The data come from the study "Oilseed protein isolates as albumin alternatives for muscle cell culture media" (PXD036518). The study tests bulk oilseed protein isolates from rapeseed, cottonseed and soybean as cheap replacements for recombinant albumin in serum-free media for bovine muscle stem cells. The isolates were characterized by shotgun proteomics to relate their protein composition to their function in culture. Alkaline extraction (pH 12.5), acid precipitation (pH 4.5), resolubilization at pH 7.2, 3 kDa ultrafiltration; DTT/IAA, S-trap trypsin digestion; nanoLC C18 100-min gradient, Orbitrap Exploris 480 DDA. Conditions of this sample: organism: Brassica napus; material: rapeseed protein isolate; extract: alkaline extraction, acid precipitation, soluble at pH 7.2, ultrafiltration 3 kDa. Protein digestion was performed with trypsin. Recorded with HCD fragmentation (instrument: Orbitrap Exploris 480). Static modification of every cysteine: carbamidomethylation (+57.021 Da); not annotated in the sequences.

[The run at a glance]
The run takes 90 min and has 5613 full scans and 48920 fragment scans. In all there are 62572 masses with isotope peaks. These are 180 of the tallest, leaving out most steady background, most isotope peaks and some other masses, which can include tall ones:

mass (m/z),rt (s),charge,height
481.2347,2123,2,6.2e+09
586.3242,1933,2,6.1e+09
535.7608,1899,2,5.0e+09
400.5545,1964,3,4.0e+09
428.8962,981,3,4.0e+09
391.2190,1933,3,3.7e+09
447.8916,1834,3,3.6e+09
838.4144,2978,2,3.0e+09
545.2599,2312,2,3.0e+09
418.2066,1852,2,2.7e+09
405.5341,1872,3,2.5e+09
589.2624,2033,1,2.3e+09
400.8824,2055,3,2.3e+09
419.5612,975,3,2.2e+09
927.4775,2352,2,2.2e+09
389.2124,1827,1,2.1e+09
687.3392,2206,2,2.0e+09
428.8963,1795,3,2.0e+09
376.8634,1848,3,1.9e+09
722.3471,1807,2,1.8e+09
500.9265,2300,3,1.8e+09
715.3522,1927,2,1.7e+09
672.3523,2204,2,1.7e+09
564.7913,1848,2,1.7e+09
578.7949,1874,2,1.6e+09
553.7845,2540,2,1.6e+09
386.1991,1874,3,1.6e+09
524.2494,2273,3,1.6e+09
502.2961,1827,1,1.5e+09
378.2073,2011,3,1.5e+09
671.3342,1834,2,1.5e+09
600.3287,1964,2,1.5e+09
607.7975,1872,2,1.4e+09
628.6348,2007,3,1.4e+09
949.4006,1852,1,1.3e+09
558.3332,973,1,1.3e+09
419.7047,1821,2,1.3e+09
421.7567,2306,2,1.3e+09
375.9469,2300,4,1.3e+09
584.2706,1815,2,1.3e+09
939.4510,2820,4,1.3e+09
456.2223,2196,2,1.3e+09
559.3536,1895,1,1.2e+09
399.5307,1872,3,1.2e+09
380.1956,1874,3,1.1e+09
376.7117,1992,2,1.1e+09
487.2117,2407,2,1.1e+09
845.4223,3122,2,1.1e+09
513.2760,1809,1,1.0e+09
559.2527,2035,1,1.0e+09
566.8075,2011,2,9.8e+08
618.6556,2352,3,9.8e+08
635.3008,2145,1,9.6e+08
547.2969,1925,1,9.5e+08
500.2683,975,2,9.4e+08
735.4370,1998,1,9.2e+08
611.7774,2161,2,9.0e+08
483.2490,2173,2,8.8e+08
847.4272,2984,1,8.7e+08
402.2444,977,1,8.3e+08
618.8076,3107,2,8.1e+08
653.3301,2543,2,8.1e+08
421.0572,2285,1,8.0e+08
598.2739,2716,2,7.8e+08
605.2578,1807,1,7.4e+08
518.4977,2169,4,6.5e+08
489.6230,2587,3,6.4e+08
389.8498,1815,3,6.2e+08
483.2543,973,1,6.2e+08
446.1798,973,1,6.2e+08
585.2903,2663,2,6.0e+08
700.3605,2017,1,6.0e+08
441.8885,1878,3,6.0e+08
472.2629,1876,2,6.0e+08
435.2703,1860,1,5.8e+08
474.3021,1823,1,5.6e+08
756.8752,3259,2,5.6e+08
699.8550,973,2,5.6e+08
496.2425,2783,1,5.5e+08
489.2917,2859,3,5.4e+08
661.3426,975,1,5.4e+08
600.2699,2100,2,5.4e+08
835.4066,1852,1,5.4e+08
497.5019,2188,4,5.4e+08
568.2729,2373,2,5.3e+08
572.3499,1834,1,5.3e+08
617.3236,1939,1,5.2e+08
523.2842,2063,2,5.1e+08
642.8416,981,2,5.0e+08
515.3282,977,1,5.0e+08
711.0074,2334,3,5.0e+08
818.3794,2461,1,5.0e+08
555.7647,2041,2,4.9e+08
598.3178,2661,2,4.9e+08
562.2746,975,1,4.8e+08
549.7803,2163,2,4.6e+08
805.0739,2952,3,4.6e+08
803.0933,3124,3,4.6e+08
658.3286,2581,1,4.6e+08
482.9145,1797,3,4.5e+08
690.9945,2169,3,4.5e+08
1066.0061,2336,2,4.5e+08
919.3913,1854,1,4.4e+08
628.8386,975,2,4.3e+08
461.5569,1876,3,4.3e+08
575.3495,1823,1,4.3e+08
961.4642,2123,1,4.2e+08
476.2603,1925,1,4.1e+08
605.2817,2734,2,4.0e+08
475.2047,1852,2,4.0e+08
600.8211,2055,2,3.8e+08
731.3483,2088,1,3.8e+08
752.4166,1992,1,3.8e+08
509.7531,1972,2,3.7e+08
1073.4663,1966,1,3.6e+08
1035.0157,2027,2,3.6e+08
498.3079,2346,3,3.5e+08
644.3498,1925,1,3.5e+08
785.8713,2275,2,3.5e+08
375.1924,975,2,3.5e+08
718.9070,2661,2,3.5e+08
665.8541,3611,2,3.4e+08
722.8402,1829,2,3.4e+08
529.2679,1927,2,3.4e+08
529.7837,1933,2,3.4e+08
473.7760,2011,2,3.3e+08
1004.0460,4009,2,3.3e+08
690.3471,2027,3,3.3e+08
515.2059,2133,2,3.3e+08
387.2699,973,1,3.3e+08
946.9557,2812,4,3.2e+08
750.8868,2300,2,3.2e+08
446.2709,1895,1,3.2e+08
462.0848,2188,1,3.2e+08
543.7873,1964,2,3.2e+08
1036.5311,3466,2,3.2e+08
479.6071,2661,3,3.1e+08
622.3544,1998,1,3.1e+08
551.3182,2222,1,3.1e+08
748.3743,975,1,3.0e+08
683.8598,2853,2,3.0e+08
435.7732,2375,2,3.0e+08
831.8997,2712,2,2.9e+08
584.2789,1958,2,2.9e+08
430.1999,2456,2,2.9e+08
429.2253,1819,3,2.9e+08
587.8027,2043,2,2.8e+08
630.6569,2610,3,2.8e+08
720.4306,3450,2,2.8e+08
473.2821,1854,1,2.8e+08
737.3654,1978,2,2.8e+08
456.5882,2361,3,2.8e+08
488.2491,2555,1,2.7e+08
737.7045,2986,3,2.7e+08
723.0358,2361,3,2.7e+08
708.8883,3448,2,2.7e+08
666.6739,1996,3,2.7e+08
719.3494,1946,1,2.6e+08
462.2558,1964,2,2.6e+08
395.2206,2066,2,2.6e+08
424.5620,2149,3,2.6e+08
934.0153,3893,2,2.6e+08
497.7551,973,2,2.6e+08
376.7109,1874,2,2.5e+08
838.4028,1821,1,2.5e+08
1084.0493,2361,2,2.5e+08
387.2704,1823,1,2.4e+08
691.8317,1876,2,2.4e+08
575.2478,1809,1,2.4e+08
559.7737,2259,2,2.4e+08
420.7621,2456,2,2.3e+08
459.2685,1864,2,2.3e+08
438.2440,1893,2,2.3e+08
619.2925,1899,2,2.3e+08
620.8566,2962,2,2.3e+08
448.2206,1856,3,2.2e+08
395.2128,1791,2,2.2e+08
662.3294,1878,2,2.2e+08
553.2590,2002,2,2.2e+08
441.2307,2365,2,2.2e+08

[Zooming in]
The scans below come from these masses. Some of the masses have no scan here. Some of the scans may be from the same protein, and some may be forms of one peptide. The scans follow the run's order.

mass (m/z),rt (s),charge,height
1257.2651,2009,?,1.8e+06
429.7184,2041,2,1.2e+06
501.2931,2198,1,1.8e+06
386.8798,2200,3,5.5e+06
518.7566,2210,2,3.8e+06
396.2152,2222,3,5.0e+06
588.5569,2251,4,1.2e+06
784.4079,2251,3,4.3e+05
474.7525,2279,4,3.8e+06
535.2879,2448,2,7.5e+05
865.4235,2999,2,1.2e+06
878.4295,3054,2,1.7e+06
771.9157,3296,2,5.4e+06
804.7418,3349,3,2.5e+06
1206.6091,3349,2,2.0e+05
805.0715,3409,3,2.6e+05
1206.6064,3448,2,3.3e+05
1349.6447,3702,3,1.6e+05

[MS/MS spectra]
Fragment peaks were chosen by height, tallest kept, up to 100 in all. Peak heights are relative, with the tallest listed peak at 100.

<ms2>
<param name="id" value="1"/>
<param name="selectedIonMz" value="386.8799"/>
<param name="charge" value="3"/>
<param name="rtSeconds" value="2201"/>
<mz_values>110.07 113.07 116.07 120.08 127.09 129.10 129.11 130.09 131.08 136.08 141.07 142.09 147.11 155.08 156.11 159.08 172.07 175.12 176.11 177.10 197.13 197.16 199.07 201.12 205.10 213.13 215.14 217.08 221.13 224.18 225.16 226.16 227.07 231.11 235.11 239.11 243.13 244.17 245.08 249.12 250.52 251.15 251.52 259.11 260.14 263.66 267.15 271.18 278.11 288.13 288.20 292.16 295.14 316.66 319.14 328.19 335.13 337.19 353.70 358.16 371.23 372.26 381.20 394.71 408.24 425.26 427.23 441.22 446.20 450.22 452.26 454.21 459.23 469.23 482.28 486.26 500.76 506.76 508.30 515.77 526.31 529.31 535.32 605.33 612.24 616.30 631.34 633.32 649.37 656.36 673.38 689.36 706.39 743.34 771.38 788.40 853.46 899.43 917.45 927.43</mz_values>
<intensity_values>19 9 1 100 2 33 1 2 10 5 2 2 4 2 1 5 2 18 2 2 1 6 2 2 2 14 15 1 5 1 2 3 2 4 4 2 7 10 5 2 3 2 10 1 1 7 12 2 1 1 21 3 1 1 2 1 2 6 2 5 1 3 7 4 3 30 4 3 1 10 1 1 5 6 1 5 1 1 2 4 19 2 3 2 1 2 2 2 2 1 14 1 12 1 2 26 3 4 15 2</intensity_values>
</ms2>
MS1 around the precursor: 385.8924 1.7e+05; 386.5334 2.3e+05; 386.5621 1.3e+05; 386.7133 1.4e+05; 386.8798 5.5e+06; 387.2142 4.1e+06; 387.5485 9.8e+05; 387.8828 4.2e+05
Matches:
- KLEDFTHLR (very high, 99%)
Peak labels:
y1: 175.12
y2: 288.20
y3: 425.26
y3^2: 213.13
y4: 526.31
y4^2: 263.66
y5: 673.38
y5^2: 337.19
y6: 788.40
y6^2: 394.71
y7: 917.45
y7^2: 459.23
y8^2: 515.77
b3: 371.23
b4: 486.26
b5: 633.32
y2-17: 271.18
y3-17: 408.24
y4-18: 508.30
y5-17: 656.36
y5-18^2: 328.19
y6-17: 771.38
y7-18: 899.43
y7-18^2: 450.22
y8-18^2: 506.76
b2-18: 224.18
b2-17: 225.16
b4-17: 469.23
b5-17: 616.30
a5: 605.33
precursor-17^3: 381.20
int(LE-28): 215.14
int(ED-28): 217.08
int(FT-28): 221.13
int(ED-18): 227.07
int(FT-18): 231.11
int(TH): 239.11
int(LE): 243.13
int(ED): 245.08
int(FT): 249.12
int(HL): 251.15
int(LED): 358.16
H immonium: 110.07
F immonium: 120.08

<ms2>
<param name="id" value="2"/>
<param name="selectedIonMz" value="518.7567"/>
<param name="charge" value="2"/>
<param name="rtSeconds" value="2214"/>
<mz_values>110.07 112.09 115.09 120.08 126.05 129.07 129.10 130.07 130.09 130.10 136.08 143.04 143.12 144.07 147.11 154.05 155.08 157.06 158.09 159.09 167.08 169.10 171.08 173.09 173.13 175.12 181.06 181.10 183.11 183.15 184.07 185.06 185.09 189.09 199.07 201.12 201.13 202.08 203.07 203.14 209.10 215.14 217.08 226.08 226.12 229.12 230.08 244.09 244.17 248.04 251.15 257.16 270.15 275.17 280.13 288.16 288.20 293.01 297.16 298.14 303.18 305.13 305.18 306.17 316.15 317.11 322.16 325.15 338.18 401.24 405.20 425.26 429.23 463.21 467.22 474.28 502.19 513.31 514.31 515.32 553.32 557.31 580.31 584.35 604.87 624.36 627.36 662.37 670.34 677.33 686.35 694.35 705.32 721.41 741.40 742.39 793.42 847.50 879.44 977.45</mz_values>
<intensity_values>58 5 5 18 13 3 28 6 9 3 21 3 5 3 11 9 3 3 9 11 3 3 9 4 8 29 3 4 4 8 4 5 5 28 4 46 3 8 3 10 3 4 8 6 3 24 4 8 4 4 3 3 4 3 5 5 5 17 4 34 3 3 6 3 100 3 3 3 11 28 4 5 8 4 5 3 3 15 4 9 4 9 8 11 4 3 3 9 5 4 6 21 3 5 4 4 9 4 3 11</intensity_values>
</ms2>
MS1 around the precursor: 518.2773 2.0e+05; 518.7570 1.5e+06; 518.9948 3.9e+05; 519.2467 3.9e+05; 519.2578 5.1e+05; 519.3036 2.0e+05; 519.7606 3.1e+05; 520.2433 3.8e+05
Matches:
- ENVNLEYR (high, 90%)
Peak labels:
y1: 175.12
y2: 338.18
y3: 467.22
y4: 580.31
y5: 694.35
y6: 793.42
b2: 244.09
y1-17: 158.09
y5-17: 677.33
b2-18: 226.08
b3-18: 325.15
R-17 immonium: 112.09
Y immonium: 136.08

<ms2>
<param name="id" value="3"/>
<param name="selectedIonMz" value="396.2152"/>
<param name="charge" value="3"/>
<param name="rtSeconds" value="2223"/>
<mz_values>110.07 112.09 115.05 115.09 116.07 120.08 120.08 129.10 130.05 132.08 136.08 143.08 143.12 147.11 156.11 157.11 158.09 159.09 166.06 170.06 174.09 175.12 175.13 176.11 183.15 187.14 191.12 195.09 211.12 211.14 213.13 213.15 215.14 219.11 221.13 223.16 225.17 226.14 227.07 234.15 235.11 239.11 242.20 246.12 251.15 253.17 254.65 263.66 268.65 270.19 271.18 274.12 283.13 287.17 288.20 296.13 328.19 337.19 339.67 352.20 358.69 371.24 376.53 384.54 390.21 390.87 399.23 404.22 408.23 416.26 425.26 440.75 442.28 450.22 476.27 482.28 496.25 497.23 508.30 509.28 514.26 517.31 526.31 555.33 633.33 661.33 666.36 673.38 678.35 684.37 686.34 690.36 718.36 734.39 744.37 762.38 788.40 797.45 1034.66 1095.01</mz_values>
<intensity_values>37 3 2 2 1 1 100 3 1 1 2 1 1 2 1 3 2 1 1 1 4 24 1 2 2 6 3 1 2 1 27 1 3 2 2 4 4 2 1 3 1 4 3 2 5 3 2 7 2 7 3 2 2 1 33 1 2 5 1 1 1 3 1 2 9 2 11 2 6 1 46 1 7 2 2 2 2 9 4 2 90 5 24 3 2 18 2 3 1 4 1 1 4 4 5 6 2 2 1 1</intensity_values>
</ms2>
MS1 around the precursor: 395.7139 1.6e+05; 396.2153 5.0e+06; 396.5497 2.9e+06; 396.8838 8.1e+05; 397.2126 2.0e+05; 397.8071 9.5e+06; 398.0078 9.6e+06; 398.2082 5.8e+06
Matches:
- RLEDFTHLR (very high, 99%)
Peak labels:
y1: 175.12
y2: 288.20
y3: 425.26
y3^2: 213.13
y4: 526.31
y4^2: 263.66
y5: 673.38
y5^2: 337.19
y6: 788.40
b2: 270.19
b3: 399.23
b4: 514.26
b5: 661.33
b6: 762.38
b7^2: 450.22
y1-18: 157.11
y1-17: 158.09
y2-17: 271.18
y3-17: 408.23
y4-18: 508.30
y4-17: 509.28
y4-18^2: 254.65
y5-18^2: 328.19
b2-17: 253.17
b3-18^2: 191.12
b4-18: 496.25
b4-17: 497.23
b6-18: 744.37
a2: 242.20
a3: 371.24
a5: 633.33
a6: 734.39
precursor-18^3: 390.21
int(TH-28): 211.12
int(HL-28): 223.16
int(TH): 239.11
int(HL): 251.15
int(THL): 352.20
H immonium: 110.07
R-17 immonium: 112.09
F immonium: 120.08

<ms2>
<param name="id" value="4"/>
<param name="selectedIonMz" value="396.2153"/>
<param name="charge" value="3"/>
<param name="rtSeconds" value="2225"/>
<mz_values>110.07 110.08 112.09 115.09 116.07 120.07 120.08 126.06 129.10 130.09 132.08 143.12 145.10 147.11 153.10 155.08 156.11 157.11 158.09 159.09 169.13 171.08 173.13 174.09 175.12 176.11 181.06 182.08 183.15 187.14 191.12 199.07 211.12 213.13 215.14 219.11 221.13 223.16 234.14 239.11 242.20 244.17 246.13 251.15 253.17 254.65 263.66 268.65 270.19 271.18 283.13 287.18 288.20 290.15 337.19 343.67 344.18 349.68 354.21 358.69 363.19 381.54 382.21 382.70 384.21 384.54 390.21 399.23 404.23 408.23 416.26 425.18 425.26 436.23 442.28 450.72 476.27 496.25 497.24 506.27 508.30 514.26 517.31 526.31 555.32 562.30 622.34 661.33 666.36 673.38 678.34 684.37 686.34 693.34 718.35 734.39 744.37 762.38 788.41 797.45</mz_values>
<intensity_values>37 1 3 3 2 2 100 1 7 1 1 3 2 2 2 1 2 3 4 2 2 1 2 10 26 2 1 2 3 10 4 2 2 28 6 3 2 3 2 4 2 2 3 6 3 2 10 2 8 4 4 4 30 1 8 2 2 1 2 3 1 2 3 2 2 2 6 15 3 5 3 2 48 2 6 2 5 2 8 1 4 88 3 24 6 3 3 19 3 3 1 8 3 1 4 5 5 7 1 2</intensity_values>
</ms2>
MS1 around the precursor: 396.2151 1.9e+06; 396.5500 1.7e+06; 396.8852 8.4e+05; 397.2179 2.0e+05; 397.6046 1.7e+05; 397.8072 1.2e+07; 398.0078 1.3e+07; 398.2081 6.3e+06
The same precursor as scan 3 and at about the same time. The peaks in common include scan 3's y1, y2, y3, y3^2, y4, y4^2, y5 and y5^2.
Matches:
- RLEDFTHLR (very high, 99%)
Peak labels:
y1: 175.12
y2: 288.20
y3: 425.26
y3^2: 213.13
y4: 526.31
y4^2: 263.66
y5: 673.38
y5^2: 337.19
b2: 270.19
b3: 399.23
b4: 514.26
b5: 661.33
b6: 762.38
y1-18: 157.11
y1-17: 158.09
y2-17: 271.18
y3-17: 408.23
y4-18: 508.30
y4-18^2: 254.65
b2-17: 253.17
b3-17: 382.21
b3-18^2: 191.12
b4-18: 496.25
b4-17: 497.24
b6-18: 744.37
a2: 242.20
a6: 734.39
precursor-18^3: 390.21
int(TH-28): 211.12
int(HL-28): 223.16
int(TH): 239.11
int(HL): 251.15
H immonium: 110.07
R-17 immonium: 112.09
F immonium: 120.08

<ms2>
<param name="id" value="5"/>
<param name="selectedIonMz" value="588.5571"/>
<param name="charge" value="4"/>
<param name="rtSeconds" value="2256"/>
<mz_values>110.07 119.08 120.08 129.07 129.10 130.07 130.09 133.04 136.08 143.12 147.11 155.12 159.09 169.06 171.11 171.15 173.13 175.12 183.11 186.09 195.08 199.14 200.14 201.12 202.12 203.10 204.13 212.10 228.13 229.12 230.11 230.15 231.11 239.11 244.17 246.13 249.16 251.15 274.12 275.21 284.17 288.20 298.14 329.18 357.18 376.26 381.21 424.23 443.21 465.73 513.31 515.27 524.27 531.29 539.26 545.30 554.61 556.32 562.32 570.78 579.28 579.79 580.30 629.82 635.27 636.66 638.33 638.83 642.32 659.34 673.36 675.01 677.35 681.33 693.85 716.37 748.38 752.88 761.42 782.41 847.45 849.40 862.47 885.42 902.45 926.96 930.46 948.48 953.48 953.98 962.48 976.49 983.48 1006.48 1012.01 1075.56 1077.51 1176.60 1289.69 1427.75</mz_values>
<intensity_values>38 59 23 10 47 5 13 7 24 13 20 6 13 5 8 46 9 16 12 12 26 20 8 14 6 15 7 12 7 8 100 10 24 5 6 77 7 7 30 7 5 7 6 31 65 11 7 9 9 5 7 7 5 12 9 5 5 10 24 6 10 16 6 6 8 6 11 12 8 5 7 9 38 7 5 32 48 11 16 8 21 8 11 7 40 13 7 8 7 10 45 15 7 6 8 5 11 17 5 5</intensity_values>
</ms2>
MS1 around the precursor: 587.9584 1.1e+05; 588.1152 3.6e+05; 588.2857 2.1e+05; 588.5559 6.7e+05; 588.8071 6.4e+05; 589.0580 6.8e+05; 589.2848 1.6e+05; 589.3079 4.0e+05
Matches:
- TQVVAGTMHHLTVEVADGETKK (very high, 99%)
Peak labels:
y1: 147.11
y2: 275.21
y3: 376.26
y5: 562.32
y6: 677.35
y7: 748.38
y8: 847.45
y8^2: 424.23
y9: 976.49
y10: 1075.56
y11: 1176.60
y12: 1289.69
y14^2: 782.41
y17^2: 926.96
y18^2: 962.48
y19^2: 1012.01
y19^3: 675.01
b2: 230.11
b3: 329.18
b12^2: 638.83
b14^2: 752.88
y1-18: 129.10
y1-17: 130.09
y18-18^2: 953.48
b2-18: 212.10
b11-17^2: 579.79
b12-18^2: 629.82
a2: 202.12
int(VAG): 228.13
H immonium: 110.07
y18-18^2+i: 953.98

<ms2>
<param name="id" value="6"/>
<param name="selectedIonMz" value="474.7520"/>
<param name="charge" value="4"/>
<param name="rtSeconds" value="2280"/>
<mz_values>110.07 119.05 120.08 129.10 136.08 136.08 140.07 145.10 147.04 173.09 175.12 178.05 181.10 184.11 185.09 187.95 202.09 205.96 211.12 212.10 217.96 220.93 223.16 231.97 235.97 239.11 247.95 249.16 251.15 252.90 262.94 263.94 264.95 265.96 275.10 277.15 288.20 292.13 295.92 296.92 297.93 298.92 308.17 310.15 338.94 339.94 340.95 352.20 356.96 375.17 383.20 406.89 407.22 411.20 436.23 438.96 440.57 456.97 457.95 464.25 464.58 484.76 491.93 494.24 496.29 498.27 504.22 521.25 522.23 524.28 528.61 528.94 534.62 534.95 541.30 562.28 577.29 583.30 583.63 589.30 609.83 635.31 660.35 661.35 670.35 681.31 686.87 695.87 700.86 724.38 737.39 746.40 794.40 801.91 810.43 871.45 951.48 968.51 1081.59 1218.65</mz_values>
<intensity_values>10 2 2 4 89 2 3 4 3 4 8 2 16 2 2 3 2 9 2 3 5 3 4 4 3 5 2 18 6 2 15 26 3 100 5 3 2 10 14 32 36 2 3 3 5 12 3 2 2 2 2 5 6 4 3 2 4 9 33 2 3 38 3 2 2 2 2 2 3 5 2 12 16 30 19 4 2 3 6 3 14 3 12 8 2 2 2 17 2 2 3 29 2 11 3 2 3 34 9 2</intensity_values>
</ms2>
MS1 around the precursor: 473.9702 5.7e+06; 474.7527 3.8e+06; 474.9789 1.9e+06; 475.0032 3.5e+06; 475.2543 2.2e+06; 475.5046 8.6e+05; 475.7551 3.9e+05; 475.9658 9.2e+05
Matches: no reliable match

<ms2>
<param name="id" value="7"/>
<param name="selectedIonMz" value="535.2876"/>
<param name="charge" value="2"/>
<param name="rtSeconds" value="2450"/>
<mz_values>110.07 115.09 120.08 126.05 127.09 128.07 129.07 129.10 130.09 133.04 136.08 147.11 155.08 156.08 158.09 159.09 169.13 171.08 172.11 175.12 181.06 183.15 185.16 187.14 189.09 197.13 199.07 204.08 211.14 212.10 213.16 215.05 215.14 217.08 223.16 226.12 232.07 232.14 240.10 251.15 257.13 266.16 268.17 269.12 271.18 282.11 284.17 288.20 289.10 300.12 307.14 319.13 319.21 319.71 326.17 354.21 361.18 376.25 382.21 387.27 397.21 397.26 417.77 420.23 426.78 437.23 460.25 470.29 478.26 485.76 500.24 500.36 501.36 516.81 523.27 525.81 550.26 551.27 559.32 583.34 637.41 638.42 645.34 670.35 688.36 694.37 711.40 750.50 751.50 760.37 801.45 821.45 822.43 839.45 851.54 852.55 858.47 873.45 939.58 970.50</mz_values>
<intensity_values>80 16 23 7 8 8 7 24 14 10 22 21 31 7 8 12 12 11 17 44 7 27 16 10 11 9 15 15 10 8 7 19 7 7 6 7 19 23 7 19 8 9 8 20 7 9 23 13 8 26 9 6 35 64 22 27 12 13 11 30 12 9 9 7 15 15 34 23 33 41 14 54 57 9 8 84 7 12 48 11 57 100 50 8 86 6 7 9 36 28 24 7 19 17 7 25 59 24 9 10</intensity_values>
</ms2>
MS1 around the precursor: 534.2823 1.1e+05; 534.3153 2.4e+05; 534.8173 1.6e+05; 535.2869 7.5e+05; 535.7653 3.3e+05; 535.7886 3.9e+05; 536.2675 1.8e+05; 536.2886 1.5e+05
Matches:
- GGPGLEVVEGR (very high, 99%)
Peak labels:
y1: 175.12
y2: 232.14
y3: 361.18
y4: 460.25
y5: 559.32
y6: 688.36
y7: 801.45
y8: 858.47
y9^2: 478.26
b3: 212.10
b4: 269.12
b5: 382.21
y1-17: 158.09
y6-18: 670.35
a5: 354.21
int(PGL): 268.17
int(PGLE): 397.21

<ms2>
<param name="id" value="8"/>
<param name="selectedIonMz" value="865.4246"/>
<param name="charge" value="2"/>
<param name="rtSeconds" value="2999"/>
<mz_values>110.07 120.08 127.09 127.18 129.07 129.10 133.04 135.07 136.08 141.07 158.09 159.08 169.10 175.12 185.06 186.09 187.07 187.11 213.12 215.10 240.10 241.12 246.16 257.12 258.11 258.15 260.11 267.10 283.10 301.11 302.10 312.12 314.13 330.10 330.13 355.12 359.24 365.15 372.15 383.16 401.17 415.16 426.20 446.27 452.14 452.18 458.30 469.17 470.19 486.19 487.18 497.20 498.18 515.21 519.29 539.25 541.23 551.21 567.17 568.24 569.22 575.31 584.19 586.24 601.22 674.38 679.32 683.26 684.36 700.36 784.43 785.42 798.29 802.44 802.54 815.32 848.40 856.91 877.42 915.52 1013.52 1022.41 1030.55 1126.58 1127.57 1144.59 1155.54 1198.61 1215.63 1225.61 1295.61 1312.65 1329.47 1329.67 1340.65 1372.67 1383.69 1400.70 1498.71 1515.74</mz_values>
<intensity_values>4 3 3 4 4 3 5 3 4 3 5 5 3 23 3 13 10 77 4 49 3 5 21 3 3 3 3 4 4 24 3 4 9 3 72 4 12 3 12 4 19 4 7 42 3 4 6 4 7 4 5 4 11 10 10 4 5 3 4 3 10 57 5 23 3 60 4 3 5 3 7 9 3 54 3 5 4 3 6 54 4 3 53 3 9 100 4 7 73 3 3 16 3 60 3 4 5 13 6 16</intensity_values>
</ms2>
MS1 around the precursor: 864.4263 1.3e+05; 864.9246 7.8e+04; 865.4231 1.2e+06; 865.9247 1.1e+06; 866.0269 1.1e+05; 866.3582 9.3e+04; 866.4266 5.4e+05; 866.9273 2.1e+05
Matches:
- DVDANANDLQVESLAR (very high, 99%)
Peak labels:
y1: 175.12
y2: 246.16
y3: 359.24
y4: 446.27
y5: 575.31
y6: 674.38
y7: 802.44
y8: 915.52
y9: 1030.55
y10: 1144.59
y11: 1215.63
y12: 1329.67
y13: 1400.70
y14: 1515.74
b2: 215.10
b3: 330.13
b4: 401.17
b5: 515.21
b6: 586.24
b8: 815.32
y1-17: 158.09
y7-18: 784.43
y7-17: 785.42
y9-17: 1013.52
y10-18: 1126.58
y10-17: 1127.57
y11-17: 1198.61
y12-17: 1312.65
y13-17: 1383.69
y14-17: 1498.71
b3-18: 312.12
b4-18: 383.16
b5-18: 497.20
b5-17: 498.18
b6-18: 568.24
b6-17: 569.22
b7-17: 683.26
b8-17: 798.29
a2: 187.11
precursor-17^2: 856.91
int(DA-28): 159.08
int(AN): 186.09
int(DA): 187.07
int(ANA): 257.12
int(DAN): 301.11
int(DANA): 372.15
int(NAND): 415.16

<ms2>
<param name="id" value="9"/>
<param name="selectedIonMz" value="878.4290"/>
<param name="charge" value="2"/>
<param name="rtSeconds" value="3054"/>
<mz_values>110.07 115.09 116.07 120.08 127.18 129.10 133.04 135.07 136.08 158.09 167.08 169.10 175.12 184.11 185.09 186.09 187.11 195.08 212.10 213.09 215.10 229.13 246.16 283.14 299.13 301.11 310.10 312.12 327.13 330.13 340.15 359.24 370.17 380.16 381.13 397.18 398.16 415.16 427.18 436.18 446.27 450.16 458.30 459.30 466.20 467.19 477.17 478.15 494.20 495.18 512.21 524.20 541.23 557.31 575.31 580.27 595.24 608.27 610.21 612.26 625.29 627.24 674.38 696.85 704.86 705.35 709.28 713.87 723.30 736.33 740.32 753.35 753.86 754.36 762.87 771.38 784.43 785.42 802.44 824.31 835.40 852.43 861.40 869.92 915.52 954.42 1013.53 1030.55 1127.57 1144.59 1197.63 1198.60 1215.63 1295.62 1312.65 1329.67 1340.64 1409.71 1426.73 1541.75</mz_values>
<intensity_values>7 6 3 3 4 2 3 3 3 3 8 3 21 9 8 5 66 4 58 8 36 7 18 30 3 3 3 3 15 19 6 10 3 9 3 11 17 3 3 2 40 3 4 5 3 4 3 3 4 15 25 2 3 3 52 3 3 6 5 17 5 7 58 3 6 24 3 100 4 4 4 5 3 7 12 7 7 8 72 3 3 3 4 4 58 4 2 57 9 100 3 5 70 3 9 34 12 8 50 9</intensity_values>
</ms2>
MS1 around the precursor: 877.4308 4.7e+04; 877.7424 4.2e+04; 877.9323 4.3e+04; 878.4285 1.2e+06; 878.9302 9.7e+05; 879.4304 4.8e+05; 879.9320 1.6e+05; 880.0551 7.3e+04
Matches:
- DVDPNANDLQVESLAR (very high, 99%)
Peak labels:
y1: 175.12
y2: 246.16
y3: 359.24
y4: 446.27
y5: 575.31
y6: 674.38
y7: 802.44
y8: 915.52
y9: 1030.55
y10: 1144.59
y11: 1215.63
y12: 1329.67
y13: 1426.73
y13^2: 713.87
y14: 1541.75
y14^2: 771.38
b2: 215.10
b3: 330.13
b4: 427.18
b5: 541.23
b6: 612.26
b9: 954.42
y1-17: 158.09
y2-17: 229.13
y5-18: 557.31
y7-18: 784.43
y7-17: 785.42
y9-17: 1013.53
y10-17: 1127.57
y11-18: 1197.63
y11-17: 1198.60
y12-17: 1312.65
y13-17: 1409.71
y13-18^2: 704.86
y13-17^2: 705.35
y14-17^2: 762.87
b3-18: 312.12
b5-17: 524.20
b6-17: 595.24
b7-17: 709.28
b8-17: 824.31
a2: 187.11
precursor-17^2: 869.92
int(PN-28): 184.11
int(DP-28): 185.09
int(NA): 186.09
int(PN): 212.10
int(DP): 213.09
int(PNA): 283.14
int(AND): 301.11
int(DPN): 327.13
int(PNAN): 397.18
int(DPNA): 398.16
int(NAND): 415.16
int(PNAND): 512.21
int(PNANDL): 625.29

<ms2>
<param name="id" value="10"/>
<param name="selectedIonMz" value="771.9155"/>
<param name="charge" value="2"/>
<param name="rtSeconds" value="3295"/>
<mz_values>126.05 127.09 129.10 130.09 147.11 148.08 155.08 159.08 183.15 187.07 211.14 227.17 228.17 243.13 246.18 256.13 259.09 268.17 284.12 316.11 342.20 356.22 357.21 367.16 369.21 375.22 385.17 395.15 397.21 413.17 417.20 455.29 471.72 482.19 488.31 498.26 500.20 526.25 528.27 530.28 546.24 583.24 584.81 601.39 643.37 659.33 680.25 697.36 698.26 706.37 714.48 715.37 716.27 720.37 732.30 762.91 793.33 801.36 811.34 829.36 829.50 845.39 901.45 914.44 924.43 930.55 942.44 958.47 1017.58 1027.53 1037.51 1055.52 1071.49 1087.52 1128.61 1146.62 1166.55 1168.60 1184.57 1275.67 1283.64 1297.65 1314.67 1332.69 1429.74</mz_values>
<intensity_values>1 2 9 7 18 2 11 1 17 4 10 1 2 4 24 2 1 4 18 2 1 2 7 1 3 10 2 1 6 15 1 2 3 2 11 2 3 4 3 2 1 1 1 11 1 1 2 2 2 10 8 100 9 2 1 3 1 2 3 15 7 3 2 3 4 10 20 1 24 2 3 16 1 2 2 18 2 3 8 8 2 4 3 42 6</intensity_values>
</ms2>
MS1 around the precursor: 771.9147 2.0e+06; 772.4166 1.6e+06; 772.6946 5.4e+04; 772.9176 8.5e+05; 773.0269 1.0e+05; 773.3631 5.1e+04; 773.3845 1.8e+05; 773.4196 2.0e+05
Matches:
- LPGEESTDILLEVK (very high, 99%)
Peak labels:
y1: 147.11
y2: 246.18
y3: 375.22
y4: 488.31
y5: 601.39
y6: 714.48
y7: 829.50
y8: 930.55
y9: 1017.58
y10: 1146.62
y11: 1275.67
y12: 1332.69
y13: 1429.74
y13^2: 715.37
b2: 211.14
b3: 268.17
b4: 397.21
b5: 526.25
b8: 829.36
b9: 942.44
b10: 1055.52
b11: 1168.60
b12: 1297.65
y1-18: 129.10
y1-17: 130.09
y2-18: 228.17
y3-18: 357.21
y10-18: 1128.61
y12-18: 1314.67
y13-18^2: 706.37
b8-18: 811.34
b9-18: 924.43
b10-18: 1037.51
a2: 183.15
a4: 369.21
a5: 498.26
a8: 801.36
a9: 914.44
a10: 1027.53
precursor-18^2: 762.91
int(PG-28): 127.09
int(PG): 155.08
int(GE-28): 159.08
int(GE): 187.07
int(IL): 227.17
int(LE): 243.13
int(EE): 259.09
int(PGE): 284.12
int(GEE): 316.11
int(DIL): 342.20
int(LLE): 356.22
int(PGEE): 413.17
int(STDI): 417.20
int(DILL): 455.29
int(PGEES): 500.20

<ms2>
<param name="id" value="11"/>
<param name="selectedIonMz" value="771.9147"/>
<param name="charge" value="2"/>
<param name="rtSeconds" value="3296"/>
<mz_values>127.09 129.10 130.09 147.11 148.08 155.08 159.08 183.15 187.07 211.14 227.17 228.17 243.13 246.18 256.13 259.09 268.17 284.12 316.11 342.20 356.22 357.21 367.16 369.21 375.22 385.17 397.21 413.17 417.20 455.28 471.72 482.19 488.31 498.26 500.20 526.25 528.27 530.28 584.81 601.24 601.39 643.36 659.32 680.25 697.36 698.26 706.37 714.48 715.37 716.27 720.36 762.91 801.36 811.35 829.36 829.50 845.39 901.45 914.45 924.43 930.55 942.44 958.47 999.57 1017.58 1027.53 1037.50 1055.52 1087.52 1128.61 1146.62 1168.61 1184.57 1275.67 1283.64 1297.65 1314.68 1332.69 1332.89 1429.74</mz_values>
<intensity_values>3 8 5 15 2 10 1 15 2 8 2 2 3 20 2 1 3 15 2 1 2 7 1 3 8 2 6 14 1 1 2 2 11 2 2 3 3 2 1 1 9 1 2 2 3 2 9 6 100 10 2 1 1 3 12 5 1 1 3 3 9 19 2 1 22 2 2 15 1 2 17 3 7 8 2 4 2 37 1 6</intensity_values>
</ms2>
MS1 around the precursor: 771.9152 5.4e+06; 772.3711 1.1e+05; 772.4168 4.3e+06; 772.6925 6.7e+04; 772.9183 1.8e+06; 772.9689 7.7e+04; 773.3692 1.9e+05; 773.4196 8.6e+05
Same precursor as scan 10 and at about the same time. Shared peaks include scan 10's y7, y8, y9, y10, y11, y12, y13 and y13^2.
Matches:
- LPGEESTDILLEVK (very high, 99%)
Peak labels:
y1: 147.11
y2: 246.18
y3: 375.22
y4: 488.31
y5: 601.39
y6: 714.48
y7: 829.50
y8: 930.55
y9: 1017.58
y10: 1146.62
y11: 1275.67
y12: 1332.69
y13: 1429.74
y13^2: 715.37
b2: 211.14
b3: 268.17
b4: 397.21
b5: 526.25
b8: 829.36
b9: 942.44
b10: 1055.52
b11: 1168.61
b12: 1297.65
y1-18: 129.10
y1-17: 130.09
y2-18: 228.17
y3-18: 357.21
y9-18: 999.57
y10-18: 1128.61
y12-18: 1314.68
y13-18^2: 706.37
b8-18: 811.35
b9-18: 924.43
b10-18: 1037.50
a2: 183.15
a4: 369.21
a5: 498.26
a8: 801.36
a9: 914.45
a10: 1027.53
precursor-18^2: 762.91
int(PG-28): 127.09
int(PG): 155.08
int(GE-28): 159.08
int(GE): 187.07
int(IL): 227.17
int(LE): 243.13
int(EE): 259.09
int(PGE): 284.12
int(GEE): 316.11
int(DIL): 342.20
int(LLE): 356.22
int(PGEE): 413.17
int(STDI): 417.20
int(DILL): 455.28
int(PGEES): 500.20
int(PGEEST): 601.24

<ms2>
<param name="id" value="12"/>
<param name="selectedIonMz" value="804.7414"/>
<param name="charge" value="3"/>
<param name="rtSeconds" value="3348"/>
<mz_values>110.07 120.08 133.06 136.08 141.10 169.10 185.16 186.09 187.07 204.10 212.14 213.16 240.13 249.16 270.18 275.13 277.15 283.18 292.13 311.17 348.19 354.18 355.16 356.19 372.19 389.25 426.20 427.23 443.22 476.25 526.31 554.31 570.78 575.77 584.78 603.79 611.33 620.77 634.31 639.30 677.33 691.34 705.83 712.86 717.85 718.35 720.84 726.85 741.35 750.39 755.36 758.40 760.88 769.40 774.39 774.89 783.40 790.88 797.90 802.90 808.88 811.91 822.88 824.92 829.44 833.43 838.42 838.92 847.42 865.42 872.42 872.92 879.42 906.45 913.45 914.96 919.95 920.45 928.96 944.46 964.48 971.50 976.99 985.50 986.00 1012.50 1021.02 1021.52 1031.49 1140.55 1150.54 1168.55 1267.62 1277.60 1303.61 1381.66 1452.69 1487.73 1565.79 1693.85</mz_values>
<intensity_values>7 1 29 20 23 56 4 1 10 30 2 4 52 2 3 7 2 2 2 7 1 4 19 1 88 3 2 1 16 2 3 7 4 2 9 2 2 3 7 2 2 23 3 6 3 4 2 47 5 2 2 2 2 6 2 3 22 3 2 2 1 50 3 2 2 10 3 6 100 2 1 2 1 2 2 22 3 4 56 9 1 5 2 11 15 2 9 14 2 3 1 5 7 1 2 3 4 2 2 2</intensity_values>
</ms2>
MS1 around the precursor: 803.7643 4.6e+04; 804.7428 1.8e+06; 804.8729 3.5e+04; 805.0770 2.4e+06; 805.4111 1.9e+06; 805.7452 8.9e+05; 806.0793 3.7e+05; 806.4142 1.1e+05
Matches:
- IVGFHGFADSHVNALGAYIAPAAN (very high, 99%)
Peak labels:
y1: 133.06
y2: 204.10
y3: 275.13
y4: 372.19
y5: 443.22
y9: 847.42
b2: 213.16
b3: 270.18
b5: 554.31
b6: 611.33
b7: 758.40
b8: 829.44
b9: 944.46
b10: 1031.49
b11: 1168.55
b11^2: 584.78
b12: 1267.62
b12^2: 634.31
b13: 1381.66
b13^2: 691.34
b14: 1452.69
b14^2: 726.85
b15: 1565.79
b15^2: 783.40
b16^2: 811.91
b17: 1693.85
b18^2: 928.96
b19^2: 985.50
b20^2: 1021.02
y2-18: 186.09
y2-17: 187.07
y4-18: 354.18
y4-17: 355.16
y5-17: 426.20
b11-18: 1150.54
b11-18^2: 575.77
b14-18^2: 717.85
b14-17^2: 718.35
b15-18^2: 774.39
b15-17^2: 774.89
b16-18^2: 802.90
b17-18^2: 838.42
b17-17^2: 838.92
b18-18^2: 919.95
b18-17^2: 920.45
b19-17^2: 976.99
b20-17^2: 1012.50
a2: 185.16
a5: 526.31
int(AP-28): 141.10
int(AP): 169.10
int(APA): 240.13
int(YI-28): 249.16
int(YI): 277.15
int(GAY): 292.13
int(APAA): 311.17
int(AYI): 348.19
int(NALG): 356.19
H immonium: 110.07
F immonium: 120.08
Y immonium: 136.08
b19^2+i: 986.00
b20^2+i: 1021.52

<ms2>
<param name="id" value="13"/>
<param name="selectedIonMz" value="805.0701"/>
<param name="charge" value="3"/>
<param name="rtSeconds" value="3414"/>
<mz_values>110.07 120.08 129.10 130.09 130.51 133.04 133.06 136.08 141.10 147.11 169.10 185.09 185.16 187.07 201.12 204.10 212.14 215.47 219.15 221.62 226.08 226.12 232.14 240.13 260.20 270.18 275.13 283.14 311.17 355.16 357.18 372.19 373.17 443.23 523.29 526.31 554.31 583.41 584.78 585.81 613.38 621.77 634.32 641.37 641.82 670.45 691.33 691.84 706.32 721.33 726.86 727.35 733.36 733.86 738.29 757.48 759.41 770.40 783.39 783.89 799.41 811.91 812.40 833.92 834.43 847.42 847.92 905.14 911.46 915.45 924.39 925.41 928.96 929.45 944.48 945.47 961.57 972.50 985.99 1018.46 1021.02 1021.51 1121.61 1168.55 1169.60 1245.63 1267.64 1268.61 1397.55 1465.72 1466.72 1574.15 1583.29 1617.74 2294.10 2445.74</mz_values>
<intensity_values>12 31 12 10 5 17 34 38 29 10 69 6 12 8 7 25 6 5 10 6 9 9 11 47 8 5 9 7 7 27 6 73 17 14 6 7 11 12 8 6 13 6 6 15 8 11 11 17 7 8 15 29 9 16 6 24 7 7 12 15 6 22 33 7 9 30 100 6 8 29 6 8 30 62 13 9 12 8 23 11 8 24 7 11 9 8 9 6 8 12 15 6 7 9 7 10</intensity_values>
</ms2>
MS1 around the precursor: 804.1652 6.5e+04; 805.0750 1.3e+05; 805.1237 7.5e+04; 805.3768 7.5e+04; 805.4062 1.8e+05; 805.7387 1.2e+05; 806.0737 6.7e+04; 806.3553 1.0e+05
Relative to scan 12, the neutral mass is about 0.99 Da heavier. Recurring here: that scan's b12, b12^2, y1, y2, y3, y4, y5 and y9. Shifted by that mass, divided by the ion's charge: that scan's b13^2 to 691.84, b14^2 to 727.35, b15^2 to 783.89, b16^2 to 812.40, b18^2 to 929.45.
Matches:
- IVGFHGFADSHVN[+0.9840]ALGAYIAPAAN (high, 95%)
Peak labels:
y1: 133.06
y2: 204.10
y3: 275.13
y4: 372.19
y5: 443.23
y9: 847.42
b3: 270.18
b5: 554.31
b11: 1168.55
b11^2: 584.78
b12: 1267.64
b12^2: 634.32
b13^2: 691.84
b14^2: 727.35
b15^2: 783.89
b16^2: 812.40
b17^2: 847.92
b18^2: 929.45
b19^2: 985.99
b20^2: 1021.51
y2-17: 187.07
y4-17: 355.16
y15-17^2: 726.86
a2: 185.16
a5: 526.31
precursor-17^3: 799.41
int(AP-28): 141.10
int(AP): 169.10
int(APA): 240.13
int(APAA): 311.17
int(N[+0.9840]ALG): 357.18
H immonium: 110.07
F immonium: 120.08
Y immonium: 136.08

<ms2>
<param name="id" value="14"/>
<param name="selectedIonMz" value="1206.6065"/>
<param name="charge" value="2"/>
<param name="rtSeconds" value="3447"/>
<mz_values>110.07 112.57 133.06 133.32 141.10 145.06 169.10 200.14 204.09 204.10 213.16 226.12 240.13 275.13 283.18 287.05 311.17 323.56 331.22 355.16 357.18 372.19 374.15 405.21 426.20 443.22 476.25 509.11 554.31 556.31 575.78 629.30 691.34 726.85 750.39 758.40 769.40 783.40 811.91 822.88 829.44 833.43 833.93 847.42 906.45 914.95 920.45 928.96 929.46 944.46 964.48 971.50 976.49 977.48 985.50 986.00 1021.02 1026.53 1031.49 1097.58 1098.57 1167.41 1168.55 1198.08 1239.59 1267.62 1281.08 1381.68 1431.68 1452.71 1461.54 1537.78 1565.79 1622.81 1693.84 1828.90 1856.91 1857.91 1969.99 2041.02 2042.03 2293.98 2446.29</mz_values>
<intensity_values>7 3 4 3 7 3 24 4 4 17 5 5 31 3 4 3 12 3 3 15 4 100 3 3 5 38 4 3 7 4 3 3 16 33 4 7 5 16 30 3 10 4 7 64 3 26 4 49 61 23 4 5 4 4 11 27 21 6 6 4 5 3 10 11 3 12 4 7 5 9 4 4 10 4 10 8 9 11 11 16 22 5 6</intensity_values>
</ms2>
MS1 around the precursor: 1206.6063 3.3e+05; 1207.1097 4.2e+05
The same neutral mass as scan 12, in a different charge state, but 2 min later. Recurring here: scan 12's b19^2, b20^2, y1, y2, y3, y4, y5 and y9.
Matches:
- IVGFHGFADSHVNALGAYIAPAAN (very high, 99%)
Peak labels:
y1: 133.06
y2: 204.10
y3: 275.13
y4: 372.19
y5: 443.22
y6: 556.31
y9: 847.42
b2: 213.16
b5: 554.31
b7: 758.40
b8: 829.44
b9: 944.46
b10: 1031.49
b11: 1168.55
b12: 1267.62
b13: 1381.68
b13^2: 691.34
b14: 1452.71
b14^2: 726.85
b15: 1565.79
b15^2: 783.40
b16: 1622.81
b16^2: 811.91
b17: 1693.84
b18: 1856.91
b18^2: 928.96
b19: 1969.99
b19^2: 985.50
b20: 2041.02
b20^2: 1021.02
y4-17: 355.16
y5-17: 426.20
b18-17^2: 920.45
b19-18^2: 976.49
a15: 1537.78
a18: 1828.90
int(AP-28): 141.10
int(AP): 169.10
int(APA): 240.13
int(APAA): 311.17
int(LGAY): 405.21
H immonium: 110.07
b18^2+i: 929.46
b19^2+i: 986.00
b18+i: 1857.91
b20+i: 2042.03

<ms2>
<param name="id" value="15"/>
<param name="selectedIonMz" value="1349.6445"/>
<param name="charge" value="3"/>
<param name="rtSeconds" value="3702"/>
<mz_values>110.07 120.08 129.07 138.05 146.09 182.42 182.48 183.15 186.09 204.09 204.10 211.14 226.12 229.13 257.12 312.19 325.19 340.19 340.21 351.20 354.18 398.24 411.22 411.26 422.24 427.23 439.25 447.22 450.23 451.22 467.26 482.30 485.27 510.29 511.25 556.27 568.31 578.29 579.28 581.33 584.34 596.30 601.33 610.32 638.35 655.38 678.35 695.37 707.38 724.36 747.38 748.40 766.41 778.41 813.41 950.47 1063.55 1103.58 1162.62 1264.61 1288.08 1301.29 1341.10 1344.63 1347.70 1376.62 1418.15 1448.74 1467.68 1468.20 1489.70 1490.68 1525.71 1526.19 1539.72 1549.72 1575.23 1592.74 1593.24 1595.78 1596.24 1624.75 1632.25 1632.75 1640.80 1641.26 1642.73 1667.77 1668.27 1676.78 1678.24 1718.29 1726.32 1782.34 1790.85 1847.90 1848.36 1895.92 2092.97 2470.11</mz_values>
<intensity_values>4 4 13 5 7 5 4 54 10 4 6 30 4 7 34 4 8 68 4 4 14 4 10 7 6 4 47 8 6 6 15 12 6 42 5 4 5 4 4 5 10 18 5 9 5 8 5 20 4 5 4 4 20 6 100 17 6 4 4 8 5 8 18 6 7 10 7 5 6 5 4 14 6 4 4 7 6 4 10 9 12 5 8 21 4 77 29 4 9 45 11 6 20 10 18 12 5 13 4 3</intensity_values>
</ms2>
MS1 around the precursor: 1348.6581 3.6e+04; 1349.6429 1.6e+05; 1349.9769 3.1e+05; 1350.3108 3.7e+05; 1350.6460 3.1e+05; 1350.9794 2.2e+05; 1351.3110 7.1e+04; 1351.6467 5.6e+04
Matches:
- AGQPIEVAPSYVFLACNHCSSYFTGQVLHPN[+0.9840]GGAIVNA (high, 95%)
Peak labels:
y2: 204.10
y7: 601.33
y9: 813.41
y10: 950.47
y11: 1063.55
y12: 1162.62
y14: 1347.70
y15: 1448.74
y20: 2092.97
y24^2: 1288.08
y25^2: 1344.63
y26^2: 1418.15
y27^2: 1467.68
y29^2: 1592.74
y30^2: 1641.26
y31^2: 1676.78
y32^2: 1726.32
y33^2: 1790.85
y35^2: 1895.92
b2: 129.07
b3: 257.12
b4: 354.18
b5: 467.26
b6: 596.30
b7: 695.37
b8: 766.41
y2-18: 186.09
y4-18: 398.24
y30-18^2: 1632.25
y30-17^2: 1632.75
y31-18^2: 1667.77
y31-17^2: 1668.27
y33-17^2: 1782.34
b5-17: 450.23
b6-18: 578.29
b6-17: 579.28
b7-17: 678.35
b8-18: 748.40
a3: 229.13
a6: 568.31
int(PI-28): 183.15
int(PI): 211.14
int(QP): 226.12
int(PIE): 340.19
int(PIEV): 439.25
int(PSYV): 447.22
int(PIEVA): 510.29
int(PN[+0.9840]GGAI): 511.25
int(PSYVFL): 707.38
H immonium: 110.07
F immonium: 120.08
y29^2+i: 1593.24

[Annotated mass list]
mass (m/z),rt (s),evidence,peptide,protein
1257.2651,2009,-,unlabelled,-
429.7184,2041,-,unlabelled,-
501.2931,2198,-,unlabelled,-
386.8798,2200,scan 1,KLEDFTHLR,Cysteine proteinase inhibitor (A0ABQ7XYJ4)
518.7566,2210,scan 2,ENVNLEYR,Cysteine proteinase inhibitor (A0ABQ7XYJ4)
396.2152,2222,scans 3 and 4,RLEDFTHLR,a variant or close relative of Cysteine proteinase inhibitor (A0ABQ7XYJ4)
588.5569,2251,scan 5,TQVVAGTMHHLTVEVADGETKK,Cysteine proteinase inhibitor (A0ABQ7XYJ4)
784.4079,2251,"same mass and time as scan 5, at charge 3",TQVVAGTMHHLTVEVADGETKK,Cysteine proteinase inhibitor (A0ABQ7XYJ4)
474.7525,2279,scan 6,unlabelled,-
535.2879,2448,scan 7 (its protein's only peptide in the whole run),GGPGLEVVEGR,BnaC05g44250D protein (A0A078GTT2) (rests on one peptide)
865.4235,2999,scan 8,DVDANANDLQVESLAR,Cysteine proteinase inhibitor (A0ABQ7XYJ4)
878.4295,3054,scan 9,DVDPNANDLQVESLAR,a variant or close relative of Cysteine proteinase inhibitor (A0ABQ7XYJ4)
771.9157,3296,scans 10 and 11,LPGEESTDILLEVK,Jacalin-type lectin domain-containing protein (A0ABQ7YZ06)
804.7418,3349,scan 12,IVGFHGFADSHVNALGAYIAPAAN,Jacalin-type lectin domain-containing protein (A0ABQ7YZ06)
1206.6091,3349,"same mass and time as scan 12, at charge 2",IVGFHGFADSHVNALGAYIAPAAN,Jacalin-type lectin domain-containing protein (A0ABQ7YZ06)
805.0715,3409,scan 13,IVGFHGFADSHVN[+0.9840]ALGAYIAPAAN,Jacalin-type lectin domain-containing protein (A0ABQ7YZ06)
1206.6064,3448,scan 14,IVGFHGFADSHVNALGAYIAPAAN,Jacalin-type lectin domain-containing protein (A0ABQ7YZ06)
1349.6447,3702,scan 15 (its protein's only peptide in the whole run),AGQPIEVAPSYVFLACNHCSSYFTGQVLHPN[+0.9840]GGAIVNA,3-oxoacyl-[acyl-carrier-protein] reductase (A0ABQ8BGB3) (rests on one peptide)

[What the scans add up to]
- Scans 1, 2, 3, 4, 5, 8 and 9: 6 peptides of Cysteine proteinase inhibitor (HID58_089286, A0ABQ7XYJ4) or of its close relatives.
- Scans 10, 11, 12, 13 and 14: 2 peptides of Jacalin-type lectin domain-containing protein (HID58_070512, A0ABQ7YZ06). These scans cover residues 916-929 and 933-956 of its 956 residues.